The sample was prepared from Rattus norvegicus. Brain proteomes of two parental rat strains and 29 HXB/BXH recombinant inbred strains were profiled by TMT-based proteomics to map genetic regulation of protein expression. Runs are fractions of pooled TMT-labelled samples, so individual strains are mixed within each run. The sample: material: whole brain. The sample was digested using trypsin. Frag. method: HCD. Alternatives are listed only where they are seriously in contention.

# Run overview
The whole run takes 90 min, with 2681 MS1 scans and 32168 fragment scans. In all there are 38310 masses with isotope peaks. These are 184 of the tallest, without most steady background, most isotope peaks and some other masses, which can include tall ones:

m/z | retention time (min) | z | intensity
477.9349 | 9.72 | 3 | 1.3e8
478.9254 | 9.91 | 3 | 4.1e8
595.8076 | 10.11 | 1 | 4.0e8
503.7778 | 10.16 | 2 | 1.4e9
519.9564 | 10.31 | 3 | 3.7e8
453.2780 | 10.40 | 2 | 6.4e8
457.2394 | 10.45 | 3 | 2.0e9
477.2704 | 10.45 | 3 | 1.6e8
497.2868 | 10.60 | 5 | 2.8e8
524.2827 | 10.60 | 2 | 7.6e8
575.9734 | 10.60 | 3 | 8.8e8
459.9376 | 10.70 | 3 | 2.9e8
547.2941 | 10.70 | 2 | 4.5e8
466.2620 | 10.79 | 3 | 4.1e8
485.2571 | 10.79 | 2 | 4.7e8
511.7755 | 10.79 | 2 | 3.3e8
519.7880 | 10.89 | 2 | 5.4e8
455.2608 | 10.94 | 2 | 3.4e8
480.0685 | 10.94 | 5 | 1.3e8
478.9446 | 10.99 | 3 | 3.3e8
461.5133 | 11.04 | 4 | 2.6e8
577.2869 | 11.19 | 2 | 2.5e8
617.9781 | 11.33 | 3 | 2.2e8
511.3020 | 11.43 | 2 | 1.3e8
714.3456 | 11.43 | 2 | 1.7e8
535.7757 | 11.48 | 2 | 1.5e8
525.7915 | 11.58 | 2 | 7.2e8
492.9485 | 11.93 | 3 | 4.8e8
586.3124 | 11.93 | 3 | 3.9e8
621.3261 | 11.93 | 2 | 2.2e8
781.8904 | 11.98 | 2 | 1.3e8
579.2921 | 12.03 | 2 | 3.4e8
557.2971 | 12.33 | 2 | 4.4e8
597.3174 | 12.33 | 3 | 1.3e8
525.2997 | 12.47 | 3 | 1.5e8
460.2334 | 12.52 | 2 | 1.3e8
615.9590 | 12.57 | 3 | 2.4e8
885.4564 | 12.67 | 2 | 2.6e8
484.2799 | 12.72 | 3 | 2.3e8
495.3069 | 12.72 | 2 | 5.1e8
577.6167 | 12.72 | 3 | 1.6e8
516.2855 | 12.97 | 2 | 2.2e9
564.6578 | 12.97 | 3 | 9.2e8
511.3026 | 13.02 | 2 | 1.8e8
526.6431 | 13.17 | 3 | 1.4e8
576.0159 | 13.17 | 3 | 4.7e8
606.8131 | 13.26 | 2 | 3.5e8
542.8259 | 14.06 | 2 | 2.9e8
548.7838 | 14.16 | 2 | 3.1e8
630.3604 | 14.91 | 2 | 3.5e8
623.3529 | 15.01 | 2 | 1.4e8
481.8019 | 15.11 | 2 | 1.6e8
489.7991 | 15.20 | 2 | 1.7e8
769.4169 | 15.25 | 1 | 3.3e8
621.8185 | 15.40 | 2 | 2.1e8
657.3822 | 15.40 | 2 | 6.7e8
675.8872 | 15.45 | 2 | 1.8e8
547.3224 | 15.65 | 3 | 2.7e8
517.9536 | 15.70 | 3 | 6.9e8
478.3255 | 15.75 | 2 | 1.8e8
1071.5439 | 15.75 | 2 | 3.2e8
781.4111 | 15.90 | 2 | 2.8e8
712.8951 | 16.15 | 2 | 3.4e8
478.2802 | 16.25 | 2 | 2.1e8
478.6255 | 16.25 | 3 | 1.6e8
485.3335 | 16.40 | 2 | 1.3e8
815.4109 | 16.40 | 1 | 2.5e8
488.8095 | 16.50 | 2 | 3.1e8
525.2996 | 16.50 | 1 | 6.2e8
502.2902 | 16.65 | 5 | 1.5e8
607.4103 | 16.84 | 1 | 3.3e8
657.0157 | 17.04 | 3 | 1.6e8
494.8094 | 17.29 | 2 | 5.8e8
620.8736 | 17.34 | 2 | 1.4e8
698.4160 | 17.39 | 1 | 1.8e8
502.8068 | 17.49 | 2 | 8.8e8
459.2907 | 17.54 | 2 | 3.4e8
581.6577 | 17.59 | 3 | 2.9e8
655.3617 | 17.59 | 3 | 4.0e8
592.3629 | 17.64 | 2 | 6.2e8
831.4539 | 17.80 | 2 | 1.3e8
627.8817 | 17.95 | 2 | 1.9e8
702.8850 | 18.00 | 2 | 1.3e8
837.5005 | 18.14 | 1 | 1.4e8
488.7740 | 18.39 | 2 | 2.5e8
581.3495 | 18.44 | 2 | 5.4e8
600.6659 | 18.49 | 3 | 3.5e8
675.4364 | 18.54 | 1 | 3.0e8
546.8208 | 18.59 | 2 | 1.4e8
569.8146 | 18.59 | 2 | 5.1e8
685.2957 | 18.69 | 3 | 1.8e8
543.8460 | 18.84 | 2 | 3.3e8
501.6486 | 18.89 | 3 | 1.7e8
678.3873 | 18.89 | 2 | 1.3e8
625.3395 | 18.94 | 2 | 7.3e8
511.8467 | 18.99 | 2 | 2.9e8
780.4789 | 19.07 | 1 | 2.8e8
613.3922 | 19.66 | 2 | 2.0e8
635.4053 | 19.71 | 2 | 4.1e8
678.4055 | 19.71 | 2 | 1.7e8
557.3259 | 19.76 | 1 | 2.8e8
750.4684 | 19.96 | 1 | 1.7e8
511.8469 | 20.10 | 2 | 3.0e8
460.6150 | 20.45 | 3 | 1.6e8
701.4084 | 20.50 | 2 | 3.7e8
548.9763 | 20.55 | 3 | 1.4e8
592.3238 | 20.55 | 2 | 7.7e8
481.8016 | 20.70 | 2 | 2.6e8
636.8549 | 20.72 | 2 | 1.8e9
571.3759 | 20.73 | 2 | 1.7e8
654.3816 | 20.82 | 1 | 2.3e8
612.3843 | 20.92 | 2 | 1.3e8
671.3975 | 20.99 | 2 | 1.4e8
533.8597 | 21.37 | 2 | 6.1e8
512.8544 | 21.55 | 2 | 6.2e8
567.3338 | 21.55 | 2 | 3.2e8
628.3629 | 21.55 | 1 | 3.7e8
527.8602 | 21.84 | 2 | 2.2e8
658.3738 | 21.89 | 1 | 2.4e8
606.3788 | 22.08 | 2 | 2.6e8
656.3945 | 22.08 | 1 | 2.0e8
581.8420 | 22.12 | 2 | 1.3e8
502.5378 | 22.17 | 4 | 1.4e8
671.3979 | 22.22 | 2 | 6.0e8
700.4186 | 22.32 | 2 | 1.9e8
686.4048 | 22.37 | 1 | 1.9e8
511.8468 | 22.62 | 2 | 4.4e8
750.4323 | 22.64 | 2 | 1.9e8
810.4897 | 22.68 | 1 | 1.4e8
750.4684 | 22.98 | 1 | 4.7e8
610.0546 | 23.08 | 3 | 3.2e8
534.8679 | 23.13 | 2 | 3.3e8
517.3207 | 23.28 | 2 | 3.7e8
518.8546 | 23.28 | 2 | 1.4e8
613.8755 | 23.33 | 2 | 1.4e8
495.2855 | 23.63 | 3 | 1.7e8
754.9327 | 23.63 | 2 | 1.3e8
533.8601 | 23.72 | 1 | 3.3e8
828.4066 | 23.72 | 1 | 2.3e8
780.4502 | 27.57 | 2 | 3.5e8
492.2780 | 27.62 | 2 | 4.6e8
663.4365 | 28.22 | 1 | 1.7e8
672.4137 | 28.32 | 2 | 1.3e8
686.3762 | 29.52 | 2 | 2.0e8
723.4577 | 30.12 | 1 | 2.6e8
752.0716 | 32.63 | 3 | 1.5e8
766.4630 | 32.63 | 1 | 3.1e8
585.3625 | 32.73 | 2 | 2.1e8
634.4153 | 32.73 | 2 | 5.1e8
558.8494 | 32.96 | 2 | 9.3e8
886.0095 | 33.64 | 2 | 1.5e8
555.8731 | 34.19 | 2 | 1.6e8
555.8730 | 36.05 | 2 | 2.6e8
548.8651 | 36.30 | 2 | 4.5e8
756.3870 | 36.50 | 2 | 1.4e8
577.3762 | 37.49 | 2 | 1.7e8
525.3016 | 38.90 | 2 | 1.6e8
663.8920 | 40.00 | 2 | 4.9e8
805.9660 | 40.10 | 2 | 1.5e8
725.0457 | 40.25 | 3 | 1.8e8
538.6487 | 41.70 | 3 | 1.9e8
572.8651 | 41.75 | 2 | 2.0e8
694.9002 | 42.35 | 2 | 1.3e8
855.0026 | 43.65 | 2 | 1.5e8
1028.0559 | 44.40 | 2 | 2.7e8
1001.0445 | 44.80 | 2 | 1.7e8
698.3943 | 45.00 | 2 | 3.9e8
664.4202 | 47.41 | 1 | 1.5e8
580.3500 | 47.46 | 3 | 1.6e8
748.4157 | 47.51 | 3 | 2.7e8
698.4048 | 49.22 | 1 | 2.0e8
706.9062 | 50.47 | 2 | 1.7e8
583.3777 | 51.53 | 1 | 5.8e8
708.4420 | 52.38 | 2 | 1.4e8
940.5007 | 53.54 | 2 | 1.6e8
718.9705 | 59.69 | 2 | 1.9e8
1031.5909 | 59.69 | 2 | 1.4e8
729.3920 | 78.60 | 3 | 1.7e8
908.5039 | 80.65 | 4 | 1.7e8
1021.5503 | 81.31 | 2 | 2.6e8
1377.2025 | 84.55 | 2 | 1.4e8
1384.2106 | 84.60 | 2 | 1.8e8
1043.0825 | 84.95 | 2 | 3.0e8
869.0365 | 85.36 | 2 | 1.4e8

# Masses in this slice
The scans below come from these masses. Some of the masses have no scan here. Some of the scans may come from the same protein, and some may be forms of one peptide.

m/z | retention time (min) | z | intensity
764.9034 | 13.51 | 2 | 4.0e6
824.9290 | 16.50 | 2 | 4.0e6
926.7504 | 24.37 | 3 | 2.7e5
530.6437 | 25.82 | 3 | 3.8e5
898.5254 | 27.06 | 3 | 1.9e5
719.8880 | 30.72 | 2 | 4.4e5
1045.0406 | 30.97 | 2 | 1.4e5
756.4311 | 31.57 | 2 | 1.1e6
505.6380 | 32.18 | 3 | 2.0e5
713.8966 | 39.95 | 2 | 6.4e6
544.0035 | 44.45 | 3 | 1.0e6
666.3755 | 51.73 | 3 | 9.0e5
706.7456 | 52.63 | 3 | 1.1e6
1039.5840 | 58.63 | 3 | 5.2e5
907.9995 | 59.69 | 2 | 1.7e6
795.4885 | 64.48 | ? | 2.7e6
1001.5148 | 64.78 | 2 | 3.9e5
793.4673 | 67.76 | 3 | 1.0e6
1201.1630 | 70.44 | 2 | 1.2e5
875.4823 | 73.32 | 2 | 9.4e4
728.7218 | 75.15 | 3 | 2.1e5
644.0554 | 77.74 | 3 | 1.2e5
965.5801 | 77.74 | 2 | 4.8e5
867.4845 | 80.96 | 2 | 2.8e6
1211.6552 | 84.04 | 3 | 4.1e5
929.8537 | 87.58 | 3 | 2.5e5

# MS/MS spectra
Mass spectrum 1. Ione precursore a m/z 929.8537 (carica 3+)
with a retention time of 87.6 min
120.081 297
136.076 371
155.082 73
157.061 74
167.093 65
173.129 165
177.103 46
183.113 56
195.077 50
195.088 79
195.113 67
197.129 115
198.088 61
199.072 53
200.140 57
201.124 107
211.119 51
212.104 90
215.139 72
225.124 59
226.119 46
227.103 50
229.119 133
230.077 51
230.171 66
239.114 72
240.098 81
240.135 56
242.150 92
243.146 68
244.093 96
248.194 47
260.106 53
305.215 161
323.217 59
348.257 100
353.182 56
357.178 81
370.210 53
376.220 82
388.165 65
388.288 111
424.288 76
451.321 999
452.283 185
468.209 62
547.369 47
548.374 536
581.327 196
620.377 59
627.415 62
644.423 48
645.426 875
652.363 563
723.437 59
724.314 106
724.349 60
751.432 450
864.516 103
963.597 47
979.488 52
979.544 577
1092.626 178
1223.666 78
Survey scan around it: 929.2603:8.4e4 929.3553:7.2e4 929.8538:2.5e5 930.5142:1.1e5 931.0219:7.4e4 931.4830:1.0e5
Assignments: y(1) at 451.321, y(2) at 548.374, y(3) at 645.426, y(3)++ at 323.217, b(1) at 452.283, b(2) at 581.327, b(3) at 652.363, b(4) at 751.432, b(5) at 864.516, b(6) at 979.544, b(7) at 1092.626, b(8) at 1223.666, y(3)-H2O at 627.415, a(1) at 424.288, a(4) at 723.437, GH-CO internal at 167.093, GH internal at 195.088, PP internal at 195.113, LD-CO internal at 201.124, LD internal at 229.119, QL internal at 242.150, QD internal at 244.093, MQ internal at 260.106, LQD internal at 357.178, QQL internal at 370.210, MQQ internal at 388.165, F immonium at 120.081, cleaved tag at 305.215
Best match: [TMTpro]-FEAVLDLMQQLQDLGHPPK[TMTpro]
Certainty: 99%

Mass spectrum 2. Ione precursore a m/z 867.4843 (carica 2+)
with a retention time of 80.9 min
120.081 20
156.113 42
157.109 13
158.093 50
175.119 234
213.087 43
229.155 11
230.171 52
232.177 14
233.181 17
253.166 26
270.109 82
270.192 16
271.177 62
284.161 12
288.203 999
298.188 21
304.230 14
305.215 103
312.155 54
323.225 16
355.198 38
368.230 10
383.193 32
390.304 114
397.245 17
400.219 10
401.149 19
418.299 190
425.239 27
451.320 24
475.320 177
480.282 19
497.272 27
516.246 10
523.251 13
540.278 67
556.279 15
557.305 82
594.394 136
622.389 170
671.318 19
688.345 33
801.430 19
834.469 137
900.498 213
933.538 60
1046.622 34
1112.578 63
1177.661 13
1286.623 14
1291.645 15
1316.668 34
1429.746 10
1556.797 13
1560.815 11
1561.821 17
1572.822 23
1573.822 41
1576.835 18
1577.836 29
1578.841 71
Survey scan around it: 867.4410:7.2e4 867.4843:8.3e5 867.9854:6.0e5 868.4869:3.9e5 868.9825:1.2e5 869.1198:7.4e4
Assignments: y(1) at 175.119, y(2) at 288.203, y(5) at 557.305, y(6) at 688.345, y(7) at 801.430, y(8) at 900.498, y(10) at 1112.578, y(12) at 1316.668, b(1) at 418.299, b(2) at 475.320, b(3) at 622.389, b(5) at 834.469, b(6) at 933.538, b(7) at 1046.622, b(8) at 1177.661, y(1)-H2O at 157.109, y(1)-NH3 at 158.093, y(2)-H2O at 270.192, y(2)-NH3 at 271.177, y(5)-NH3 at 540.278, y(6)-NH3 at 671.318, a(1) at 390.304, a(3) at 594.394, PD internal at 213.087, PGD internal at 270.109, PDV internal at 312.155, PGDI internal at 383.193, MPGD internal at 401.149, PDVI internal at 425.239, PDVIM internal at 556.279, F immonium at 120.081, cleaved tag at 305.215
Best match: [TMTpro]-LGFPDVIMPGDIR
Certainty: 99%

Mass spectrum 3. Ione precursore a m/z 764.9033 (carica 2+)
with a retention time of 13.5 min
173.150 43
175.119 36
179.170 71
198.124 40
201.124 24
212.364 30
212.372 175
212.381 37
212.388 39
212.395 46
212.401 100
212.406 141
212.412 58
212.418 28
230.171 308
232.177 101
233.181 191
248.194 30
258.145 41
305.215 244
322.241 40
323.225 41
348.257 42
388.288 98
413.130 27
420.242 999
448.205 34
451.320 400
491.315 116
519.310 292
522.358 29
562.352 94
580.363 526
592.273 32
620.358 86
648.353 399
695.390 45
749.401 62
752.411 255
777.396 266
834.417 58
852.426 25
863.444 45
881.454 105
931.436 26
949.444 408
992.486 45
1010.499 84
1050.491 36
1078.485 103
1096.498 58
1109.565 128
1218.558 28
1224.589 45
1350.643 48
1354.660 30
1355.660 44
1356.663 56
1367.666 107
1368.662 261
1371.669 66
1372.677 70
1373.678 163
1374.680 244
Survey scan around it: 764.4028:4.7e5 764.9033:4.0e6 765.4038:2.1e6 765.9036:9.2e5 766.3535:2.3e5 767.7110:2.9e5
Assignments: y(1) at 451.320, y(2) at 580.363, y(3) at 695.390, y(4) at 752.411, y(5) at 881.454, y(6) at 1010.499, y(7) at 1109.565, b(1) at 420.242, b(2) at 519.310, b(3) at 648.353, b(4) at 777.396, b(5) at 834.417, b(6) at 949.444, b(7) at 1078.485, y(2)-H2O at 562.352, y(5)-H2O at 863.444, y(6)-H2O at 992.486, b(6)-H2O at 931.436, a(2) at 491.315, a(3) at 620.358, a(4) at 749.401, a(7) at 1050.491, cleaved tag at 305.215
Best match: [TMTpro]-DVEEGDEK[TMTpro]
Certainty: 99%

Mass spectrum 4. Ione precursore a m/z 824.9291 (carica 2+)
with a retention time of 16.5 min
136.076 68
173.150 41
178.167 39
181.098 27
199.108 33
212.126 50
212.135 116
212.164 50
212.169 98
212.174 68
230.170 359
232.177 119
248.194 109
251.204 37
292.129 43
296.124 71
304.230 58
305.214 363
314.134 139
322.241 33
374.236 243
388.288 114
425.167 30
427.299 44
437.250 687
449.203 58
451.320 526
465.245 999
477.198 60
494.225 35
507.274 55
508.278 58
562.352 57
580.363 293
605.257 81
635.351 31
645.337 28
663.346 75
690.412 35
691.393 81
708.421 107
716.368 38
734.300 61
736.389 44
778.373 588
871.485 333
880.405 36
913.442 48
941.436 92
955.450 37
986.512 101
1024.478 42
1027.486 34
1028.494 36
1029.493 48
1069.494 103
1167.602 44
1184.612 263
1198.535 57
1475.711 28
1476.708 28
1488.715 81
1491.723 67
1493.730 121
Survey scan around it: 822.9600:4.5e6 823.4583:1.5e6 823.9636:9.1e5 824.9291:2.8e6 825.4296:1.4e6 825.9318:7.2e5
Assignments: y(1) at 451.320, y(2) at 580.363, y(3) at 708.421, y(4) at 871.485, y(5) at 986.512, y(7) at 1184.612, b(1) at 465.245, b(3) at 663.346, b(4) at 778.373, b(5) at 941.436, b(6) at 1069.494, b(7) at 1198.535, y(2)-H2O at 562.352, y(3)-H2O at 690.412, y(3)-NH3 at 691.393, b(3)-H2O at 645.337, a(1) at 437.250, a(3) at 635.351, a(5) at 913.442, PT-H2O internal at 181.098, PT internal at 199.108, YQ internal at 292.129, PTD-H2O internal at 296.124, PTD internal at 314.134, PTDY internal at 477.198, PTDYQ internal at 605.257, PTDYQE internal at 734.300, Y immonium at 136.076, cleaved tag at 305.214
Best match: [TMTpro]-C[Carbamidomethyl]PTDYQEK[TMTpro]
Certainty: 99%

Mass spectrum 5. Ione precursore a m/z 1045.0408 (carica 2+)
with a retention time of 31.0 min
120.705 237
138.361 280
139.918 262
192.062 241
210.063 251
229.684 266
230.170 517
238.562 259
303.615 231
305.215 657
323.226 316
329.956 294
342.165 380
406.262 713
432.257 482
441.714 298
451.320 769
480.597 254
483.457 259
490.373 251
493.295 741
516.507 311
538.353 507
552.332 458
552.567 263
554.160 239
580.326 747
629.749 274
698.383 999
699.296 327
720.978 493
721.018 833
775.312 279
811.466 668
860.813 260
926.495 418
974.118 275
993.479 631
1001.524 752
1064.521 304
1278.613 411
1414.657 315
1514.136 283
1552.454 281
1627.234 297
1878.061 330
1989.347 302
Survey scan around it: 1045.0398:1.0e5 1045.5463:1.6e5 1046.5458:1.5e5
Assignments: y(1) at 451.320, y(2) at 538.353, y(3) at 698.383, y(4) at 811.466, y(5) at 926.495, b(1) at 406.262, b(2) at 493.295, b(3) at 580.326, b(7) at 993.479, b(8) at 1064.521, b(10) at 1278.613, a(3) at 552.332, cleaved tag at 305.215
Best match: [TMTpro]-TSSPNSDAVDIC[Carbamidomethyl]SK[TMTpro]
Certainty: 99%

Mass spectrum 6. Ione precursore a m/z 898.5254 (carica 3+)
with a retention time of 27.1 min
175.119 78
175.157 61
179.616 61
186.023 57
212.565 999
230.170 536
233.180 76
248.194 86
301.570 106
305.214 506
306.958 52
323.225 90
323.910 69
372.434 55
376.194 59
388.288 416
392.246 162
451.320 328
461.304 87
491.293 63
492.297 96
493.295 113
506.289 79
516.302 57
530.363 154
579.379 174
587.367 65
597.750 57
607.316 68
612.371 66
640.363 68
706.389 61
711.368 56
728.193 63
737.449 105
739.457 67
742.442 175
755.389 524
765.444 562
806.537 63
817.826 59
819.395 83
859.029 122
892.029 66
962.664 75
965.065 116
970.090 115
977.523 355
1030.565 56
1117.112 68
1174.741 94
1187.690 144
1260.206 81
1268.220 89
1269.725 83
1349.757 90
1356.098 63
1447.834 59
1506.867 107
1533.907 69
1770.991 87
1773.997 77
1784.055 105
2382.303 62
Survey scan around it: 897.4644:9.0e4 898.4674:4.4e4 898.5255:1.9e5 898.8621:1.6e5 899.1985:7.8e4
Assignments: y(1) at 451.320, y(2) at 579.379, y(4) at 765.444, y(6) at 977.523, y(8) at 1506.867, y(9)++ at 970.090, b(1) at 392.246, b(2) at 493.295, b(3) at 640.363, b(4) at 755.389, b(5) at 1187.690, b(7)++ at 859.029, b(9)++ at 965.065, a(3) at 612.371, PK[TMTpro]PD internal at 742.442, K[TMTpro]PK[TMTpro] internal at 962.664, cleaved tag at 305.214
Best match: [TMTpro]-STFDK[TMTpro]PK[TMTpro]PDGEQK[TMTpro]
Certainty: 99%

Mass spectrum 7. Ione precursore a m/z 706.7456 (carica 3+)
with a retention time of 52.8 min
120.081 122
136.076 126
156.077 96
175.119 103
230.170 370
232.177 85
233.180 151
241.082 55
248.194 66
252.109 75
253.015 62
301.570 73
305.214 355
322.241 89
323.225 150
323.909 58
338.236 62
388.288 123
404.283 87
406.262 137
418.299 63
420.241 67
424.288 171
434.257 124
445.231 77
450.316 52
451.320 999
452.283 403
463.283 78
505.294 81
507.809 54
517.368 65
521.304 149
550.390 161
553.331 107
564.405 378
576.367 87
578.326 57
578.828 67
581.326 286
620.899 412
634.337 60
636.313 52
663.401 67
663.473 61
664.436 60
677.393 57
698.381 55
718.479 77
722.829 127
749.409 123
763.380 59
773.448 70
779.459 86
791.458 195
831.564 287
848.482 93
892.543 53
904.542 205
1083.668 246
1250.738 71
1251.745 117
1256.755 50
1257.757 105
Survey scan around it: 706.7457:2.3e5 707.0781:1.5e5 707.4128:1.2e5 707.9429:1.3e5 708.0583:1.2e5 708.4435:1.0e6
Assignments: y(1) at 451.320, y(2) at 550.390, y(4) at 779.459, y(5) at 892.543, b(1) at 406.262, b(2) at 463.283, b(3) at 576.367, b(4) at 663.401, b(5) at 791.458, b(6) at 904.542, b(7)++ at 521.304, b(8)++ at 578.326, b(5)-H2O at 773.448, cleaved tag at 305.214, b(8)++ isotope at 578.828
Best match: [TMTpro]-TGLSQLHNALNDVK[TMTpro]
Certainty: 99%

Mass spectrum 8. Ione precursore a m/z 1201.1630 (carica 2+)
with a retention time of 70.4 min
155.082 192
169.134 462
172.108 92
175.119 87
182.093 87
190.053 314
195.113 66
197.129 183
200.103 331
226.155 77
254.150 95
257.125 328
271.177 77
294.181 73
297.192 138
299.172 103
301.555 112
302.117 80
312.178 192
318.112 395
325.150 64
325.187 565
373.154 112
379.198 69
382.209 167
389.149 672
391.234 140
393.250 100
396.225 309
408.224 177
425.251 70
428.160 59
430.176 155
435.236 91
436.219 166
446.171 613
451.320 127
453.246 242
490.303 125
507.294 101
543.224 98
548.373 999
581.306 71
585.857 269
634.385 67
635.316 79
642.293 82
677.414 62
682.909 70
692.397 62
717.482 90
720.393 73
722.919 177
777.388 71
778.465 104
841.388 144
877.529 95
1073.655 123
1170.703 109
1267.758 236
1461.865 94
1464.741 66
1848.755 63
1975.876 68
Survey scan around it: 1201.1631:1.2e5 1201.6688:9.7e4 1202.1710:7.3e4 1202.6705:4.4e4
Assignments: y(1) at 451.320, y(2) at 548.373, y(3) at 677.414, y(4) at 778.465, y(5) at 877.529, y(7) at 1073.655, y(8) at 1170.703, y(9) at 1267.758, y(10)++ at 682.909, y(11) at 1461.865, b(1) at 190.053, b(2) at 318.112, b(3) at 389.149, b(4) at 446.171, b(5) at 543.224, b(6) at 642.293, b(8) at 841.388, y(11)-NH3++ at 722.919, b(3)-CH4SO at 325.150, b(4)-H2O at 428.160, b(8)-CH4SO at 777.388, GP internal at 155.082, PV-CO internal at 169.134, QA-CO internal at 172.108, PP internal at 195.113, PV internal at 197.129, QA internal at 200.103, GPV internal at 254.150, QAG internal at 257.125, VPP internal at 294.181, VQA internal at 299.172, PVQ internal at 325.187, GPVQ internal at 382.209, VPPP internal at 391.234, PPVV internal at 393.250, PVQA internal at 396.225, PPPVV internal at 490.303
Best match: [Acetyl]-M[Oxidation]QAGPVQAVPPPPPVVTEPK[TMTpro]
Certainty: 99%

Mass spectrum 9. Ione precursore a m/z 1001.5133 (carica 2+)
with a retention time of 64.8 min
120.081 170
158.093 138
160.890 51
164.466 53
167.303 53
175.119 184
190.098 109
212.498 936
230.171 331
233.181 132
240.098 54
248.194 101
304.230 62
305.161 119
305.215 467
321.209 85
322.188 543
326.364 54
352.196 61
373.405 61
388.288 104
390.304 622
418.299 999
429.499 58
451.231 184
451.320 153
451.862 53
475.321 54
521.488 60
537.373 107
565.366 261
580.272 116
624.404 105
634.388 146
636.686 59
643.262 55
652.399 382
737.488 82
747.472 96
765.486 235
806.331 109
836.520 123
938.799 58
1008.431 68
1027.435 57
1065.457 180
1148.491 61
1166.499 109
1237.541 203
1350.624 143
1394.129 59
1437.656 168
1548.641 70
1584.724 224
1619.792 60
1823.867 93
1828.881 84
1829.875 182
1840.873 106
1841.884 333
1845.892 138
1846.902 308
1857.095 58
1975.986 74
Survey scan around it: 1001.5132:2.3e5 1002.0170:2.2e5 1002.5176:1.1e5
Assignments: y(1) at 175.119, y(2) at 322.188, y(3) at 451.231, y(4) at 580.272, y(8) at 1008.431, y(9) at 1065.457, y(10) at 1166.499, y(11) at 1237.541, y(12) at 1350.624, y(13) at 1437.656, y(14) at 1584.724, b(1) at 418.299, b(2) at 565.366, b(3) at 652.399, b(4) at 765.486, b(5) at 836.520, y(1)-NH3 at 158.093, y(2)-NH3 at 305.161, y(6)-NH3 at 806.331, y(10)-H2O at 1148.491, b(3)-H2O at 634.388, b(4)-H2O at 747.472, a(1) at 390.304, a(2) at 537.373, a(3) at 624.404, a(4) at 737.488, F immonium at 120.081, cleaved tag at 305.215
Best match: [TMTpro]-LFSLATGGQNEEEFR
Certainty: 99%

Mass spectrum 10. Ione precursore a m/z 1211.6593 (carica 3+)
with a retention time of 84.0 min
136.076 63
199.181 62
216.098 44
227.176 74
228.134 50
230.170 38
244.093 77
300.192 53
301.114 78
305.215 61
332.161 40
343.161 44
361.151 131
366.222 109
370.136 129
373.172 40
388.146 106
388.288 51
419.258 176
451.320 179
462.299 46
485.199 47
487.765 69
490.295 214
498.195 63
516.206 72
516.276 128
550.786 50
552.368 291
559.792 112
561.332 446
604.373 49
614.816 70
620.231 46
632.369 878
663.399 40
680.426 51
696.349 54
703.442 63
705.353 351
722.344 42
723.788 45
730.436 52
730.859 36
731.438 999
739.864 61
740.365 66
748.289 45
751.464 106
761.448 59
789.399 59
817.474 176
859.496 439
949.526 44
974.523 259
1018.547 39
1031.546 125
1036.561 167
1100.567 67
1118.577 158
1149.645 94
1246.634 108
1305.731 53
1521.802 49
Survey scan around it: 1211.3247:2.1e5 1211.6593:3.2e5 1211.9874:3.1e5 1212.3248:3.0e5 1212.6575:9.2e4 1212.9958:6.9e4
Assignments: y(1) at 451.320, y(2) at 552.368, y(3) at 680.426, y(4) at 751.464, y(7) at 1100.567, y(7)++ at 550.786, b(1) at 419.258, b(2) at 490.295, b(3) at 561.332, b(4) at 632.369, b(5) at 731.438, b(6) at 859.496, b(7) at 974.523, b(8) at 1031.546, b(9) at 1118.577, b(10) at 1246.634, y(3)-NH3 at 663.399, y(6)-CH4SO at 949.526, y(7)-CH4SO at 1036.561, y(8)-CH4SO at 1149.645, y(10)-CH4SO at 1305.731, y(12)-CH4SO at 1521.802, a(2) at 462.299, a(4) at 604.373, a(5) at 703.442, LL-CO internal at 199.181, SQ internal at 216.098, LL internal at 227.176, VQ internal at 228.134, QD internal at 244.093, SVL internal at 300.192, QDG internal at 301.114, VQD internal at 343.161, TDGV internal at 373.172, QDGS internal at 388.146, Y immonium at 136.076, cleaved tag at 305.215
Best match: [TMTpro]-NAAAVQDGSQYSVLLIITDGVISDM[Oxidation]AQTK[TMTpro]
Certainty: 90%

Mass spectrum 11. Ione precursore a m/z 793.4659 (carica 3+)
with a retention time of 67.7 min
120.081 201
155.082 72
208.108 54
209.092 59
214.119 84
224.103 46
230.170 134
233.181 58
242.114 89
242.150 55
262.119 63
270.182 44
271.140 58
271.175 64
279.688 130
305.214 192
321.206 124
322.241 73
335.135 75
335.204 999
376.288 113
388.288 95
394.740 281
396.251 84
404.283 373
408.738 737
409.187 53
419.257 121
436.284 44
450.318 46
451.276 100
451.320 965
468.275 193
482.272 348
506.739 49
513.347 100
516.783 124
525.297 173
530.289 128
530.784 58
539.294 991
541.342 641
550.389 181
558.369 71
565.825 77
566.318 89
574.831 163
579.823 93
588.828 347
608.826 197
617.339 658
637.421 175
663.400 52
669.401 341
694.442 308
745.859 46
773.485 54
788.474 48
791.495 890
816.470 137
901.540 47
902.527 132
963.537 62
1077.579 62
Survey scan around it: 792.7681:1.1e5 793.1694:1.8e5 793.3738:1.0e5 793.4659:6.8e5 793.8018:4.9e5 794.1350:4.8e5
Assignments: y(1) at 451.320, y(2) at 550.389, y(3) at 637.421, y(4) at 694.442, y(5) at 791.495, y(5)++ at 396.251, b(1) at 404.283, b(2) at 541.342, b(2)++ at 271.175, b(3) at 669.401, b(3)++ at 335.204, b(4) at 816.470, b(4)++ at 408.738, b(5) at 963.537, b(5)++ at 482.272, b(6) at 1077.579, b(6)++ at 539.294, b(7)++ at 588.828, b(8)++ at 617.339, y(5)-H2O at 773.485, y(6)-H2O at 901.540, y(6)-NH3 at 902.527, y(6)-H2O++ at 451.276, b(6)-H2O++ at 530.289, b(6)-NH3++ at 530.784, b(7)-H2O++ at 579.823, b(8)-NH3++ at 608.826, a(1) at 376.288, a(2) at 513.347, a(4) at 788.474, PG internal at 155.082, NV internal at 214.119, PGS-H2O internal at 224.103, PGS internal at 242.114, IQ internal at 242.150, FN internal at 262.119, VGL internal at 270.182, NVG internal at 271.140, FFN internal at 409.187, F immonium at 120.081, cleaved tag at 305.214
Best match: [TMTpro]-VHQFFNVGLIQPGSVK[TMTpro]
Certainty: 99%

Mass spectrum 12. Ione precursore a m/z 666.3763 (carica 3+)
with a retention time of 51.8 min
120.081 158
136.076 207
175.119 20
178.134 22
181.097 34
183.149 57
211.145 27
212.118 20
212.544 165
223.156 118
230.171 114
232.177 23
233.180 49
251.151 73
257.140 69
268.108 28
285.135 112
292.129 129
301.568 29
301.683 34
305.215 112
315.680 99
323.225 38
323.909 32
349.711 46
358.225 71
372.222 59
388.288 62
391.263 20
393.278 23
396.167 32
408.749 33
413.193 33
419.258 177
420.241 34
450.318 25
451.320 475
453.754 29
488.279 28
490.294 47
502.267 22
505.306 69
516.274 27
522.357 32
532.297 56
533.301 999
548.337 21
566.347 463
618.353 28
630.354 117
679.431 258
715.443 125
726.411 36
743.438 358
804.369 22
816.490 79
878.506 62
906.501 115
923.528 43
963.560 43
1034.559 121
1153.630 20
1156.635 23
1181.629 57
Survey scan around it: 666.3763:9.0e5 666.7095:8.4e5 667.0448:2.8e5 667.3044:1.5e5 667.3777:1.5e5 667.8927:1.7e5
Assignments: y(1) at 451.320, y(2) at 566.347, y(3) at 679.431, y(4) at 816.490, y(4)++ at 408.749, y(5) at 963.560, b(1) at 419.258, b(2) at 533.301, b(3) at 630.354, b(4) at 743.438, b(5) at 906.501, b(6) at 1034.559, b(7) at 1181.629, y(2)-H2O at 548.337, b(2)-NH3 at 516.274, b(4)-NH3 at 726.411, a(1) at 391.263, a(2) at 505.306, a(4) at 715.443, a(5) at 878.506, a(7) at 1153.630, PI-CO internal at 183.149, PI internal at 211.145, HI-CO internal at 223.156, HI internal at 251.151, FH-CO internal at 257.140, FH internal at 285.135, YQ internal at 292.129, QFH internal at 413.193, PIYQ internal at 502.267, F immonium at 120.081, Y immonium at 136.076, cleaved tag at 305.215
Best match: [TMTpro]-NNPIYQFHIDK[TMTpro]
Certainty: 99%

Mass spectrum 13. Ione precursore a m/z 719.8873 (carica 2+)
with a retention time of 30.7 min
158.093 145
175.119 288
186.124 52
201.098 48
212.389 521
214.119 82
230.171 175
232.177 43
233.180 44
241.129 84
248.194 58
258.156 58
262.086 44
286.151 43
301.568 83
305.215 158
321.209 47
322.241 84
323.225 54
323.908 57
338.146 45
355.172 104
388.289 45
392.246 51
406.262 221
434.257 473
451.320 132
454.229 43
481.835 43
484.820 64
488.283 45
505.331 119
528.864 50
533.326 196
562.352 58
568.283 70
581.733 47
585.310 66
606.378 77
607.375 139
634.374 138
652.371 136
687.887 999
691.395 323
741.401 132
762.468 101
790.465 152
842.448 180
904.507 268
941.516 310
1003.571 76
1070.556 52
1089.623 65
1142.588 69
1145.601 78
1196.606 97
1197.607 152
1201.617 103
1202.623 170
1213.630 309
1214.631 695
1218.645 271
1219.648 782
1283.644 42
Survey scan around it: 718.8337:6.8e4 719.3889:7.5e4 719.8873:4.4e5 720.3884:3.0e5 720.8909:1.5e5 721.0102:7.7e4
Assignments: y(1) at 175.119, b(1) at 434.257, b(2) at 533.326, b(3) at 634.374, b(4) at 691.395, b(5) at 790.465, b(6) at 904.507, b(7) at 1003.571, y(1)-NH3 at 158.093, y(2)-CH4SO at 258.156, y(5)-CH4SO at 585.310, y(7)-CH4SO at 741.401, y(8)-CH4SO at 842.448, y(9)-CH4SO at 941.516, a(1) at 406.262, a(2) at 505.331, a(3) at 606.378, a(5) at 762.468, p-CH4SO++ at 687.887, cleaved tag at 305.215
Best match: [TMTpro]-EVTGVNVNM[Oxidation]R
Certainty: 99%

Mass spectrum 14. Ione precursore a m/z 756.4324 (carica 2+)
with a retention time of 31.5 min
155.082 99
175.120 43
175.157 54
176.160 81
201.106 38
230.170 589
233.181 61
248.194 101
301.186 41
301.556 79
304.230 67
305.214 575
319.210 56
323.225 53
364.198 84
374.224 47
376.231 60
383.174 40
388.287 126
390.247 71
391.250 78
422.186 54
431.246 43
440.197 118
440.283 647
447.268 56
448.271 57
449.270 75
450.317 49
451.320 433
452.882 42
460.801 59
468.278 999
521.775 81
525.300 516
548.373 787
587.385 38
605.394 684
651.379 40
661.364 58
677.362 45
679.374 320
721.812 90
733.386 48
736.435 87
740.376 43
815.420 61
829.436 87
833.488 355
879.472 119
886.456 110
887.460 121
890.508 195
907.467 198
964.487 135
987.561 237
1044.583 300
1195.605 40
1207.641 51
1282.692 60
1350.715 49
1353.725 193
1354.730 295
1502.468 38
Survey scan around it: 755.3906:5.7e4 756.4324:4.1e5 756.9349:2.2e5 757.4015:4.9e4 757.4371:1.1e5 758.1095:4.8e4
Assignments: y(1) at 451.320, y(2) at 548.373, y(3) at 605.394, y(4) at 736.435, y(5) at 833.488, y(6) at 890.508, y(7) at 987.561, y(8) at 1044.583, b(1) at 468.278, b(2) at 525.300, b(4) at 679.374, b(6) at 907.467, b(7) at 964.487, y(3)-H2O at 587.385, b(4)-H2O at 661.364, a(1) at 440.283, a(4) at 651.379, a(6) at 879.472, GP internal at 155.082, PGPM internal at 383.174, PGPMG internal at 440.197, cleaved tag at 305.214
Best match: [TMTpro]-YGPGPMGPK[TMTpro]
Certainty: 99%

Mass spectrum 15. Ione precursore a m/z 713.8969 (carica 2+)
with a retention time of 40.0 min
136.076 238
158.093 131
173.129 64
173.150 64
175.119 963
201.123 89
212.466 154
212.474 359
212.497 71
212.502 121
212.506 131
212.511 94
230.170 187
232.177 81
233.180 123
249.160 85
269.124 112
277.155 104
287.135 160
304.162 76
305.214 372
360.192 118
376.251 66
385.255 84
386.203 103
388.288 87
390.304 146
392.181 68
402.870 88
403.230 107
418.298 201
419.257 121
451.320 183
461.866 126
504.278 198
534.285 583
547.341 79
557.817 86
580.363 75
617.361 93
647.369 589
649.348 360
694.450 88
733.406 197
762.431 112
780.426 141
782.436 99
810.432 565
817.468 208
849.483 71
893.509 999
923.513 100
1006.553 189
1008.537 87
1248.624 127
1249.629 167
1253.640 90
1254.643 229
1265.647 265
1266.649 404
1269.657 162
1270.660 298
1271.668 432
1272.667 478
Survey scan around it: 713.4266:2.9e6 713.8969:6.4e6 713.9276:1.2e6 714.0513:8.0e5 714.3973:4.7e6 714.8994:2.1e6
Assignments: y(1) at 175.119, y(2) at 304.162, y(3) at 403.230, y(4) at 504.278, y(5) at 617.361, y(6) at 780.426, y(7) at 893.509, y(8) at 1008.537, b(1) at 419.257, b(2) at 534.285, b(3) at 647.369, b(4) at 810.432, b(5) at 923.513, y(1)-NH3 at 158.093, y(2)-NH3 at 287.135, y(3)-NH3 at 386.203, b(6)-H2O at 1006.553, a(4) at 782.436, TV-CO internal at 173.129, TV internal at 201.123, LY-CO internal at 249.160, LY internal at 277.155, DLY internal at 392.181, Y immonium at 136.076, cleaved tag at 305.214
Best match: [TMTpro]-NDLYITVER
Certainty: 99%
Likely interfering peptide: [TMTpro]-AASDIAM[Oxidation]TELPPTHPIR (3+, m/z 714.05): y(3) at 385.255, b(4) at 649.348, b(5) at 762.431, y(7) at 817.468

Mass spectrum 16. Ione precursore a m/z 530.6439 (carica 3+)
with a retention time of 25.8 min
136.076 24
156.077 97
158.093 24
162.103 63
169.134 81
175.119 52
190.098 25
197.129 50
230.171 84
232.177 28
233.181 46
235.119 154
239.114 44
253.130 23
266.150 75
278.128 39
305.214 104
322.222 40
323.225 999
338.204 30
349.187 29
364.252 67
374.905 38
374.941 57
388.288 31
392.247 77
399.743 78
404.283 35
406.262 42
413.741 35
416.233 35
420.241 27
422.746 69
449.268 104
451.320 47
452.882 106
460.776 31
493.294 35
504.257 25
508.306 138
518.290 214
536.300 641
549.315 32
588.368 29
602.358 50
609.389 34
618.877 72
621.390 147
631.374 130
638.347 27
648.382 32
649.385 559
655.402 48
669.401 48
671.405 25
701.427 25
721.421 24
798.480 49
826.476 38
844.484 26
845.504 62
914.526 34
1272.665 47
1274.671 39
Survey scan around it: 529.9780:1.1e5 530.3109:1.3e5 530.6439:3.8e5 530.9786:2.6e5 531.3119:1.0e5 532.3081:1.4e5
Assignments: no ion series assigned
Best match: unidentified

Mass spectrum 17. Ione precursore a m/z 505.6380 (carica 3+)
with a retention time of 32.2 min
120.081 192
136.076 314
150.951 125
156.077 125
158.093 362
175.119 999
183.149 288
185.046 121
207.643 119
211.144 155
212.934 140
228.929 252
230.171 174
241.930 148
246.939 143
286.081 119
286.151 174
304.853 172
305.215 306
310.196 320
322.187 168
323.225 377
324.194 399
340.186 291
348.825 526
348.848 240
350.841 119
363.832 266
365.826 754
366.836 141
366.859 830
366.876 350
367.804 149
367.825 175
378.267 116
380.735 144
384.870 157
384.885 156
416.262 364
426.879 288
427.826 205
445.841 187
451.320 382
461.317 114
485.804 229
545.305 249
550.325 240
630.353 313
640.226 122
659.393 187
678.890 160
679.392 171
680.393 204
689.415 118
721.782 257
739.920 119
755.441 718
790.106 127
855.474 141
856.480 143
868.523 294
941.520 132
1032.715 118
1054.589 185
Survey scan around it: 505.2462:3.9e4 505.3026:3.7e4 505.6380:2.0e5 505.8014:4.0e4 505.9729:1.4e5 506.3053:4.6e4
Assignments: y(1) at 175.119, y(3) at 416.262, y(4) at 545.305, y(6) at 755.441, y(7) at 868.523, y(9) at 1054.589, b(1) at 461.317, b(3)++ at 324.194, b(4)++ at 380.735, b(6)++ at 485.804, b(7)++ at 550.325, y(1)-NH3 at 158.093, y(2)-NH3 at 286.151, b(3)-NH3 at 630.353, EIP internal at 340.186, cleaved tag at 305.215
Best match: [TMTpro]-RGEIPLELQR
Certainty: 99%

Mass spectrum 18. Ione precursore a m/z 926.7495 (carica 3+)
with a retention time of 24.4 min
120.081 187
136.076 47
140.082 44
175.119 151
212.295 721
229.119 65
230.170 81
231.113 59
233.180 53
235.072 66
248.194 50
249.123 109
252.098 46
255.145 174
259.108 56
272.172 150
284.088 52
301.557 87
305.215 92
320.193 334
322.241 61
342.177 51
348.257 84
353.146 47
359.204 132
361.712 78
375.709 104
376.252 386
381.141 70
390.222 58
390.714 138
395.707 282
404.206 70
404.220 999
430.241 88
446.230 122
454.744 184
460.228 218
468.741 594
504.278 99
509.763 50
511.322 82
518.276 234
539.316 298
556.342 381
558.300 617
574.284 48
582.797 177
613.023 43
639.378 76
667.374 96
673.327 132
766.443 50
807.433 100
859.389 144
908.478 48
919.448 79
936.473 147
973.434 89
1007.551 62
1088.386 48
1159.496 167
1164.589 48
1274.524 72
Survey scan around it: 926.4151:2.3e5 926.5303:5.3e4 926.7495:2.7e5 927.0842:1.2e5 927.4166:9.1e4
Assignments: y(1) at 175.119, y(2) at 272.172, y(3) at 359.204, y(4) at 430.241, y(6) at 558.300, y(7) at 673.327, y(9) at 859.389, y(10) at 973.434, y(12) at 1159.496, y(13) at 1274.524, b(1) at 376.252, b(2) at 539.316, y(2)-NH3 at 255.145, y(3)-NH3 at 342.177, b(5)-CH4SO at 807.433, b(6)-CH4SO at 936.473, b(8)-CH4SO at 1164.589, a(1) at 348.257, a(2) at 511.322, F immonium at 120.081, Y immonium at 136.076, cleaved tag at 305.215
Best match: [TMTpro]-AYM[Oxidation]QGEVEFEDGENGEDGAASPR
Certainty: 90%

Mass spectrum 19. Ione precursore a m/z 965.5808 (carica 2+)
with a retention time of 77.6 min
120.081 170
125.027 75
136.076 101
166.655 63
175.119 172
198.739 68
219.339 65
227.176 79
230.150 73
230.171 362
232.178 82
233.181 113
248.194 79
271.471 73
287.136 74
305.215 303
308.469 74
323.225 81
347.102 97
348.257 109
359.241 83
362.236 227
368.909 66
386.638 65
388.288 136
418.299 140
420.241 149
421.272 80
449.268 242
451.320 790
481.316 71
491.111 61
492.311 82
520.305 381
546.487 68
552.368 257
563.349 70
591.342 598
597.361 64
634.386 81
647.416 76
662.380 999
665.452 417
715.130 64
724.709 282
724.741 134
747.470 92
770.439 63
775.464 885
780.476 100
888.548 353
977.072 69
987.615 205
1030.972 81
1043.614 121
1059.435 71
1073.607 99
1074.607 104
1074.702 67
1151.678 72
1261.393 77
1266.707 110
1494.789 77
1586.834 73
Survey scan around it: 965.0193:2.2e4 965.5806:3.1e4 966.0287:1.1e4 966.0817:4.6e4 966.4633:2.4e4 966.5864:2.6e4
Assignments: y(1) at 451.320, y(2) at 552.368, y(3) at 665.452, y(4) at 780.476, b(1) at 362.236, b(2) at 449.268, b(3) at 520.305, b(4) at 591.342, b(5) at 662.380, b(6) at 775.464, b(7) at 888.548, b(8) at 987.615, a(2) at 421.272, a(3) at 492.311, a(4) at 563.349, a(5) at 634.386, a(6) at 747.470, II internal at 227.176, Y immonium at 136.076, cleaved tag at 305.215
Best match: [TMTpro]-GSAAAIIVYDITK[TMTpro]
Certainty: 99%

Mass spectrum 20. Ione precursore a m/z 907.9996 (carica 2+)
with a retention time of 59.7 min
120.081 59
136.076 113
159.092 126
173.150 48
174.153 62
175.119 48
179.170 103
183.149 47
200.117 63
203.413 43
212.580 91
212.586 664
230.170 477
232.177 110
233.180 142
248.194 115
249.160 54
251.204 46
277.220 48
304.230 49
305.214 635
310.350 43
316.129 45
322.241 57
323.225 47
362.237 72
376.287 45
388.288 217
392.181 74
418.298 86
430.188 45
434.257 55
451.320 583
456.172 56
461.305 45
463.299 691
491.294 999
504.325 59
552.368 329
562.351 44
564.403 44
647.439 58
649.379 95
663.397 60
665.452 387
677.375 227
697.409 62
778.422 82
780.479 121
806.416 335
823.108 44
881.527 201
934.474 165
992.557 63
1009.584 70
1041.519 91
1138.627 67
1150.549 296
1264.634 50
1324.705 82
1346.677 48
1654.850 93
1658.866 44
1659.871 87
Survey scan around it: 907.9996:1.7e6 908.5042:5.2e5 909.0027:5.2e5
Assignments: y(1) at 451.320, y(2) at 552.368, y(3) at 665.452, y(4) at 780.479, y(5) at 881.527, y(6) at 1009.584, y(7) at 1138.627, y(8) at 1324.705, b(1) at 491.294, b(2) at 677.375, b(3) at 806.416, b(4) at 934.474, b(6) at 1150.549, y(3)-H2O at 647.439, y(6)-NH3 at 992.557, b(8)-H2O at 1346.677, a(1) at 463.299, a(2) at 649.379, a(3) at 778.422, WE internal at 316.129, W immonium at 159.092, cleaved tag at 305.214
Best match: [TMTpro]-WWEQTDLTK[TMTpro]
Certainty: 99%

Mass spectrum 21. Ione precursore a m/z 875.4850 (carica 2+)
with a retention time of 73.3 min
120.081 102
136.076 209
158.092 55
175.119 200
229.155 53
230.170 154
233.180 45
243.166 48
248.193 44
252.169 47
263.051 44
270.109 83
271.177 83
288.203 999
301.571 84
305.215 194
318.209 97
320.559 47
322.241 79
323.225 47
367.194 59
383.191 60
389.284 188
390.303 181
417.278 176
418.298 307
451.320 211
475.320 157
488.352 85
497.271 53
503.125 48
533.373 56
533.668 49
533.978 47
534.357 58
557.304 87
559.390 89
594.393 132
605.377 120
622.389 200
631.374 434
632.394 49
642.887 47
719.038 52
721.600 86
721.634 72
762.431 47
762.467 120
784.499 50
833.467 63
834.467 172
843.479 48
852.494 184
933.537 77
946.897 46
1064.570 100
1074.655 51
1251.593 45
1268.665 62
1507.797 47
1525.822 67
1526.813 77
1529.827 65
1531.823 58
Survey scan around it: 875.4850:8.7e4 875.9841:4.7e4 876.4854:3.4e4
Compared with scan 2, this peptide measures about 16.00 Da heavier. Recurring here: that scan's b(1), b(2), b(3), b(5), b(6), y(1), y(2) and y(5).
Assignments: y(1) at 175.119, y(2) at 288.203, y(5) at 557.304, b(1) at 418.298, b(2) at 475.320, b(3) at 622.389, b(5) at 834.467, b(6) at 933.537, y(1)-NH3 at 158.092, y(2)-NH3 at 271.177, y(8)-CH4SO at 852.494, y(10)-CH4SO at 1064.570, y(12)-CH4SO at 1268.665, a(1) at 390.303, a(3) at 594.393, p-CH4SO++ at 843.479, PGD internal at 270.109, PGDI internal at 383.191, F immonium at 120.081, cleaved tag at 305.215
Best match: [TMTpro]-LGFPDVIM[Oxidation]PGDIR
Certainty: 99%

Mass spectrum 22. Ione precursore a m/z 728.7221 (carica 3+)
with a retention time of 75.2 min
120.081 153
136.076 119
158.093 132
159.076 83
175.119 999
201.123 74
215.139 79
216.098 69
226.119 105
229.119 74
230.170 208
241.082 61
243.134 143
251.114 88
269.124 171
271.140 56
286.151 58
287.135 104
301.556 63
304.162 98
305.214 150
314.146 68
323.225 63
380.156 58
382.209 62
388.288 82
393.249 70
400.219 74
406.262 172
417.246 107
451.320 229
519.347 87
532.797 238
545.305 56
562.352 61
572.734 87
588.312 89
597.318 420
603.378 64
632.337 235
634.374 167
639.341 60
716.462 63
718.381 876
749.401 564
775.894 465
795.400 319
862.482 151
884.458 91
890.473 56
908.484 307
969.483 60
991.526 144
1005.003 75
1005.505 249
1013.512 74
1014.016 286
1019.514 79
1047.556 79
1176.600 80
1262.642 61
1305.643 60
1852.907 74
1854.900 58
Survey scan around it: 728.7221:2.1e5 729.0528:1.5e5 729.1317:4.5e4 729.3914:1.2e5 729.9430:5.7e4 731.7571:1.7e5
Assignments: y(1) at 175.119, y(2) at 304.162, y(3) at 417.246, y(4) at 545.305, y(5) at 632.337, y(6) at 795.400, y(7) at 908.484, y(8)++ at 532.797, y(9)++ at 597.318, y(11)++ at 718.381, y(12)++ at 775.894, b(1) at 406.262, b(2) at 519.347, b(3) at 634.374, b(4) at 749.401, b(5) at 862.482, b(6) at 991.526, b(12)++ at 884.458, y(1)-NH3 at 158.093, y(2)-H2O at 286.151, y(2)-NH3 at 287.135, y(3)-NH3 at 400.219, y(7)-H2O at 890.473, y(8)-NH3 at 1047.556, y(9)-NH3 at 1176.600, y(9)-H2O++ at 588.312, y(10)-NH3 at 1305.643, ID-CO internal at 201.123, LE-CO internal at 215.139, SQ internal at 216.098, ID internal at 229.119, LE internal at 243.134, Y immonium at 136.076, cleaved tag at 305.214
Best match: [TMTpro]-TIDDLEERLYSQLER
Certainty: 99%

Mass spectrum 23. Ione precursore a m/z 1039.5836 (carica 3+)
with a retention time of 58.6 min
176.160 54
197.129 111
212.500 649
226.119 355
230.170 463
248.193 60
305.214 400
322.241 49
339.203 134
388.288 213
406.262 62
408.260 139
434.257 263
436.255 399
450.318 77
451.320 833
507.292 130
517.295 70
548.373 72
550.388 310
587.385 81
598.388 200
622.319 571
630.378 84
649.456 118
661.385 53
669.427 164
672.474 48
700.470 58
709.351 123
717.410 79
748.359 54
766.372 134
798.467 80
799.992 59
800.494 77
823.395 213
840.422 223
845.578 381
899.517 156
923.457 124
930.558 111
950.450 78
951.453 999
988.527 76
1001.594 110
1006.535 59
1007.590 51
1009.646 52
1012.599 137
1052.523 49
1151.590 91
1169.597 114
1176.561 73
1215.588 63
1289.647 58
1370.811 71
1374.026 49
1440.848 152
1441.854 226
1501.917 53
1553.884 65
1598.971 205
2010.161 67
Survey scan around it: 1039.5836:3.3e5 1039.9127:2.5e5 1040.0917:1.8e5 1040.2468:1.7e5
Assignments: y(1) at 451.320, y(2) at 598.388, y(3) at 669.427, y(4) at 798.467, y(5) at 899.517, y(6) at 1012.599, y(8) at 1501.917, y(9) at 1598.971, y(9)++ at 799.992, b(1) at 436.255, b(2) at 507.292, b(3) at 622.319, b(4) at 709.351, b(5) at 766.372, b(6) at 823.395, b(7) at 951.453, b(9) at 1176.561, b(10) at 1289.647, b(5)-H2O at 748.359, a(1) at 408.260, a(7) at 923.457, QP internal at 226.119, PQL internal at 339.203, PGK[TMTpro] internal at 587.385, PGK[TMTpro]L internal at 700.470, PGK[TMTpro]LTE internal at 930.558, cleaved tag at 305.214, y(9)++ isotope at 800.494
Best match: [TMTpro]-MADSGGQPQLTQPGK[TMTpro]LTEAFK[TMTpro]
Certainty: 99%

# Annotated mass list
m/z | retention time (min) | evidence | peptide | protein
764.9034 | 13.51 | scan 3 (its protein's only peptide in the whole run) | [TMTpro]-DVEEGDEK[TMTpro] | Sbds (rests on one peptide)
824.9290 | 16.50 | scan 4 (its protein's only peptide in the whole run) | [TMTpro]-C[Carbamidomethyl]PTDYQEK[TMTpro] | Lmbrd2 (rests on one peptide)
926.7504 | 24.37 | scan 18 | [TMTpro]-AYM[Oxidation]QGEVEFEDGENGEDGAASPR | Itpr1
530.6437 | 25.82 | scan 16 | unknown | -
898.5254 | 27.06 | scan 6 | [TMTpro]-STFDK[TMTpro]PK[TMTpro]PDGEQK[TMTpro] | Ppp1r9a
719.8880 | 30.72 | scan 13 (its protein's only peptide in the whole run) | [TMTpro]-EVTGVNVNM[Oxidation]R | Adcy6 (or a close relative) (rests on one peptide)
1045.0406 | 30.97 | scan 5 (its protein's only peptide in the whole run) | [TMTpro]-TSSPNSDAVDIC[Carbamidomethyl]SK[TMTpro] | Heatr3 (rests on one peptide)
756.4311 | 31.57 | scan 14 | [TMTpro]-YGPGPMGPK[TMTpro] | Bsn
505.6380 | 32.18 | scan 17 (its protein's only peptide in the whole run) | [TMTpro]-RGEIPLELQR | Ubxn2b (rests on one peptide)
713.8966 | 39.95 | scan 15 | [TMTpro]-NDLYITVER | Dock4
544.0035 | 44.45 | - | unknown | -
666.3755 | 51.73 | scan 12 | [TMTpro]-NNPIYQFHIDK[TMTpro] | Capn7
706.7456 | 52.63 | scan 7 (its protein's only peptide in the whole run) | [TMTpro]-TGLSQLHNALNDVK[TMTpro] | Exoc3 (rests on one peptide)
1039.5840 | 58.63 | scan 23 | [TMTpro]-MADSGGQPQLTQPGK[TMTpro]LTEAFK[TMTpro] | Ndrg2
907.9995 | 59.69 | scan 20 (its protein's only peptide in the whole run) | [TMTpro]-WWEQTDLTK[TMTpro] | Lrrc40 (rests on one peptide)
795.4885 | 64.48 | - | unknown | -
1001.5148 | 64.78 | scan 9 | [TMTpro]-LFSLATGGQNEEEFR | Dock4
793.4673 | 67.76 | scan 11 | [TMTpro]-VHQFFNVGLIQPGSVK[TMTpro] | C3
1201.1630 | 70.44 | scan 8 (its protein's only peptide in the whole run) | [Acetyl]-M[Oxidation]QAGPVQAVPPPPPVVTEPK[TMTpro] | Sf3a1 (rests on one peptide)
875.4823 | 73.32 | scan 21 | [TMTpro]-LGFPDVIM[Oxidation]PGDIR | a variant or close relative of Dock4
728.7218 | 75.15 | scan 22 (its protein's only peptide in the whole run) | [TMTpro]-TIDDLEERLYSQLER | Tpm3 (rests on one peptide)
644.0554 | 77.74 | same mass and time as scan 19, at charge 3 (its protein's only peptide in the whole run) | [TMTpro]-GSAAAIIVYDITK[TMTpro] | Rab22a (rests on one peptide)
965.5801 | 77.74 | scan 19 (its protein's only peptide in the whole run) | [TMTpro]-GSAAAIIVYDITK[TMTpro] | Rab22a (rests on one peptide)
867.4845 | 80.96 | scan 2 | [TMTpro]-LGFPDVIMPGDIR | a variant or close relative of Dock4
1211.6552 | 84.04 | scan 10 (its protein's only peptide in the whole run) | [TMTpro]-NAAAVQDGSQYSVLLIITDGVISDM[Oxidation]AQTK[TMTpro] | Cpne5 (rests on one peptide)
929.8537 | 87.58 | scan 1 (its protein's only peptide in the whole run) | [TMTpro]-FEAVLDLMQQLQDLGHPPK[TMTpro] | Pex19 (rests on one peptide)

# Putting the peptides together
- Scans 2, 9, 15 and 21: 3 peptides of Dedicator of cytokinesis protein 4 (Dock4, A0A8I5ZNR8) or of its close relatives.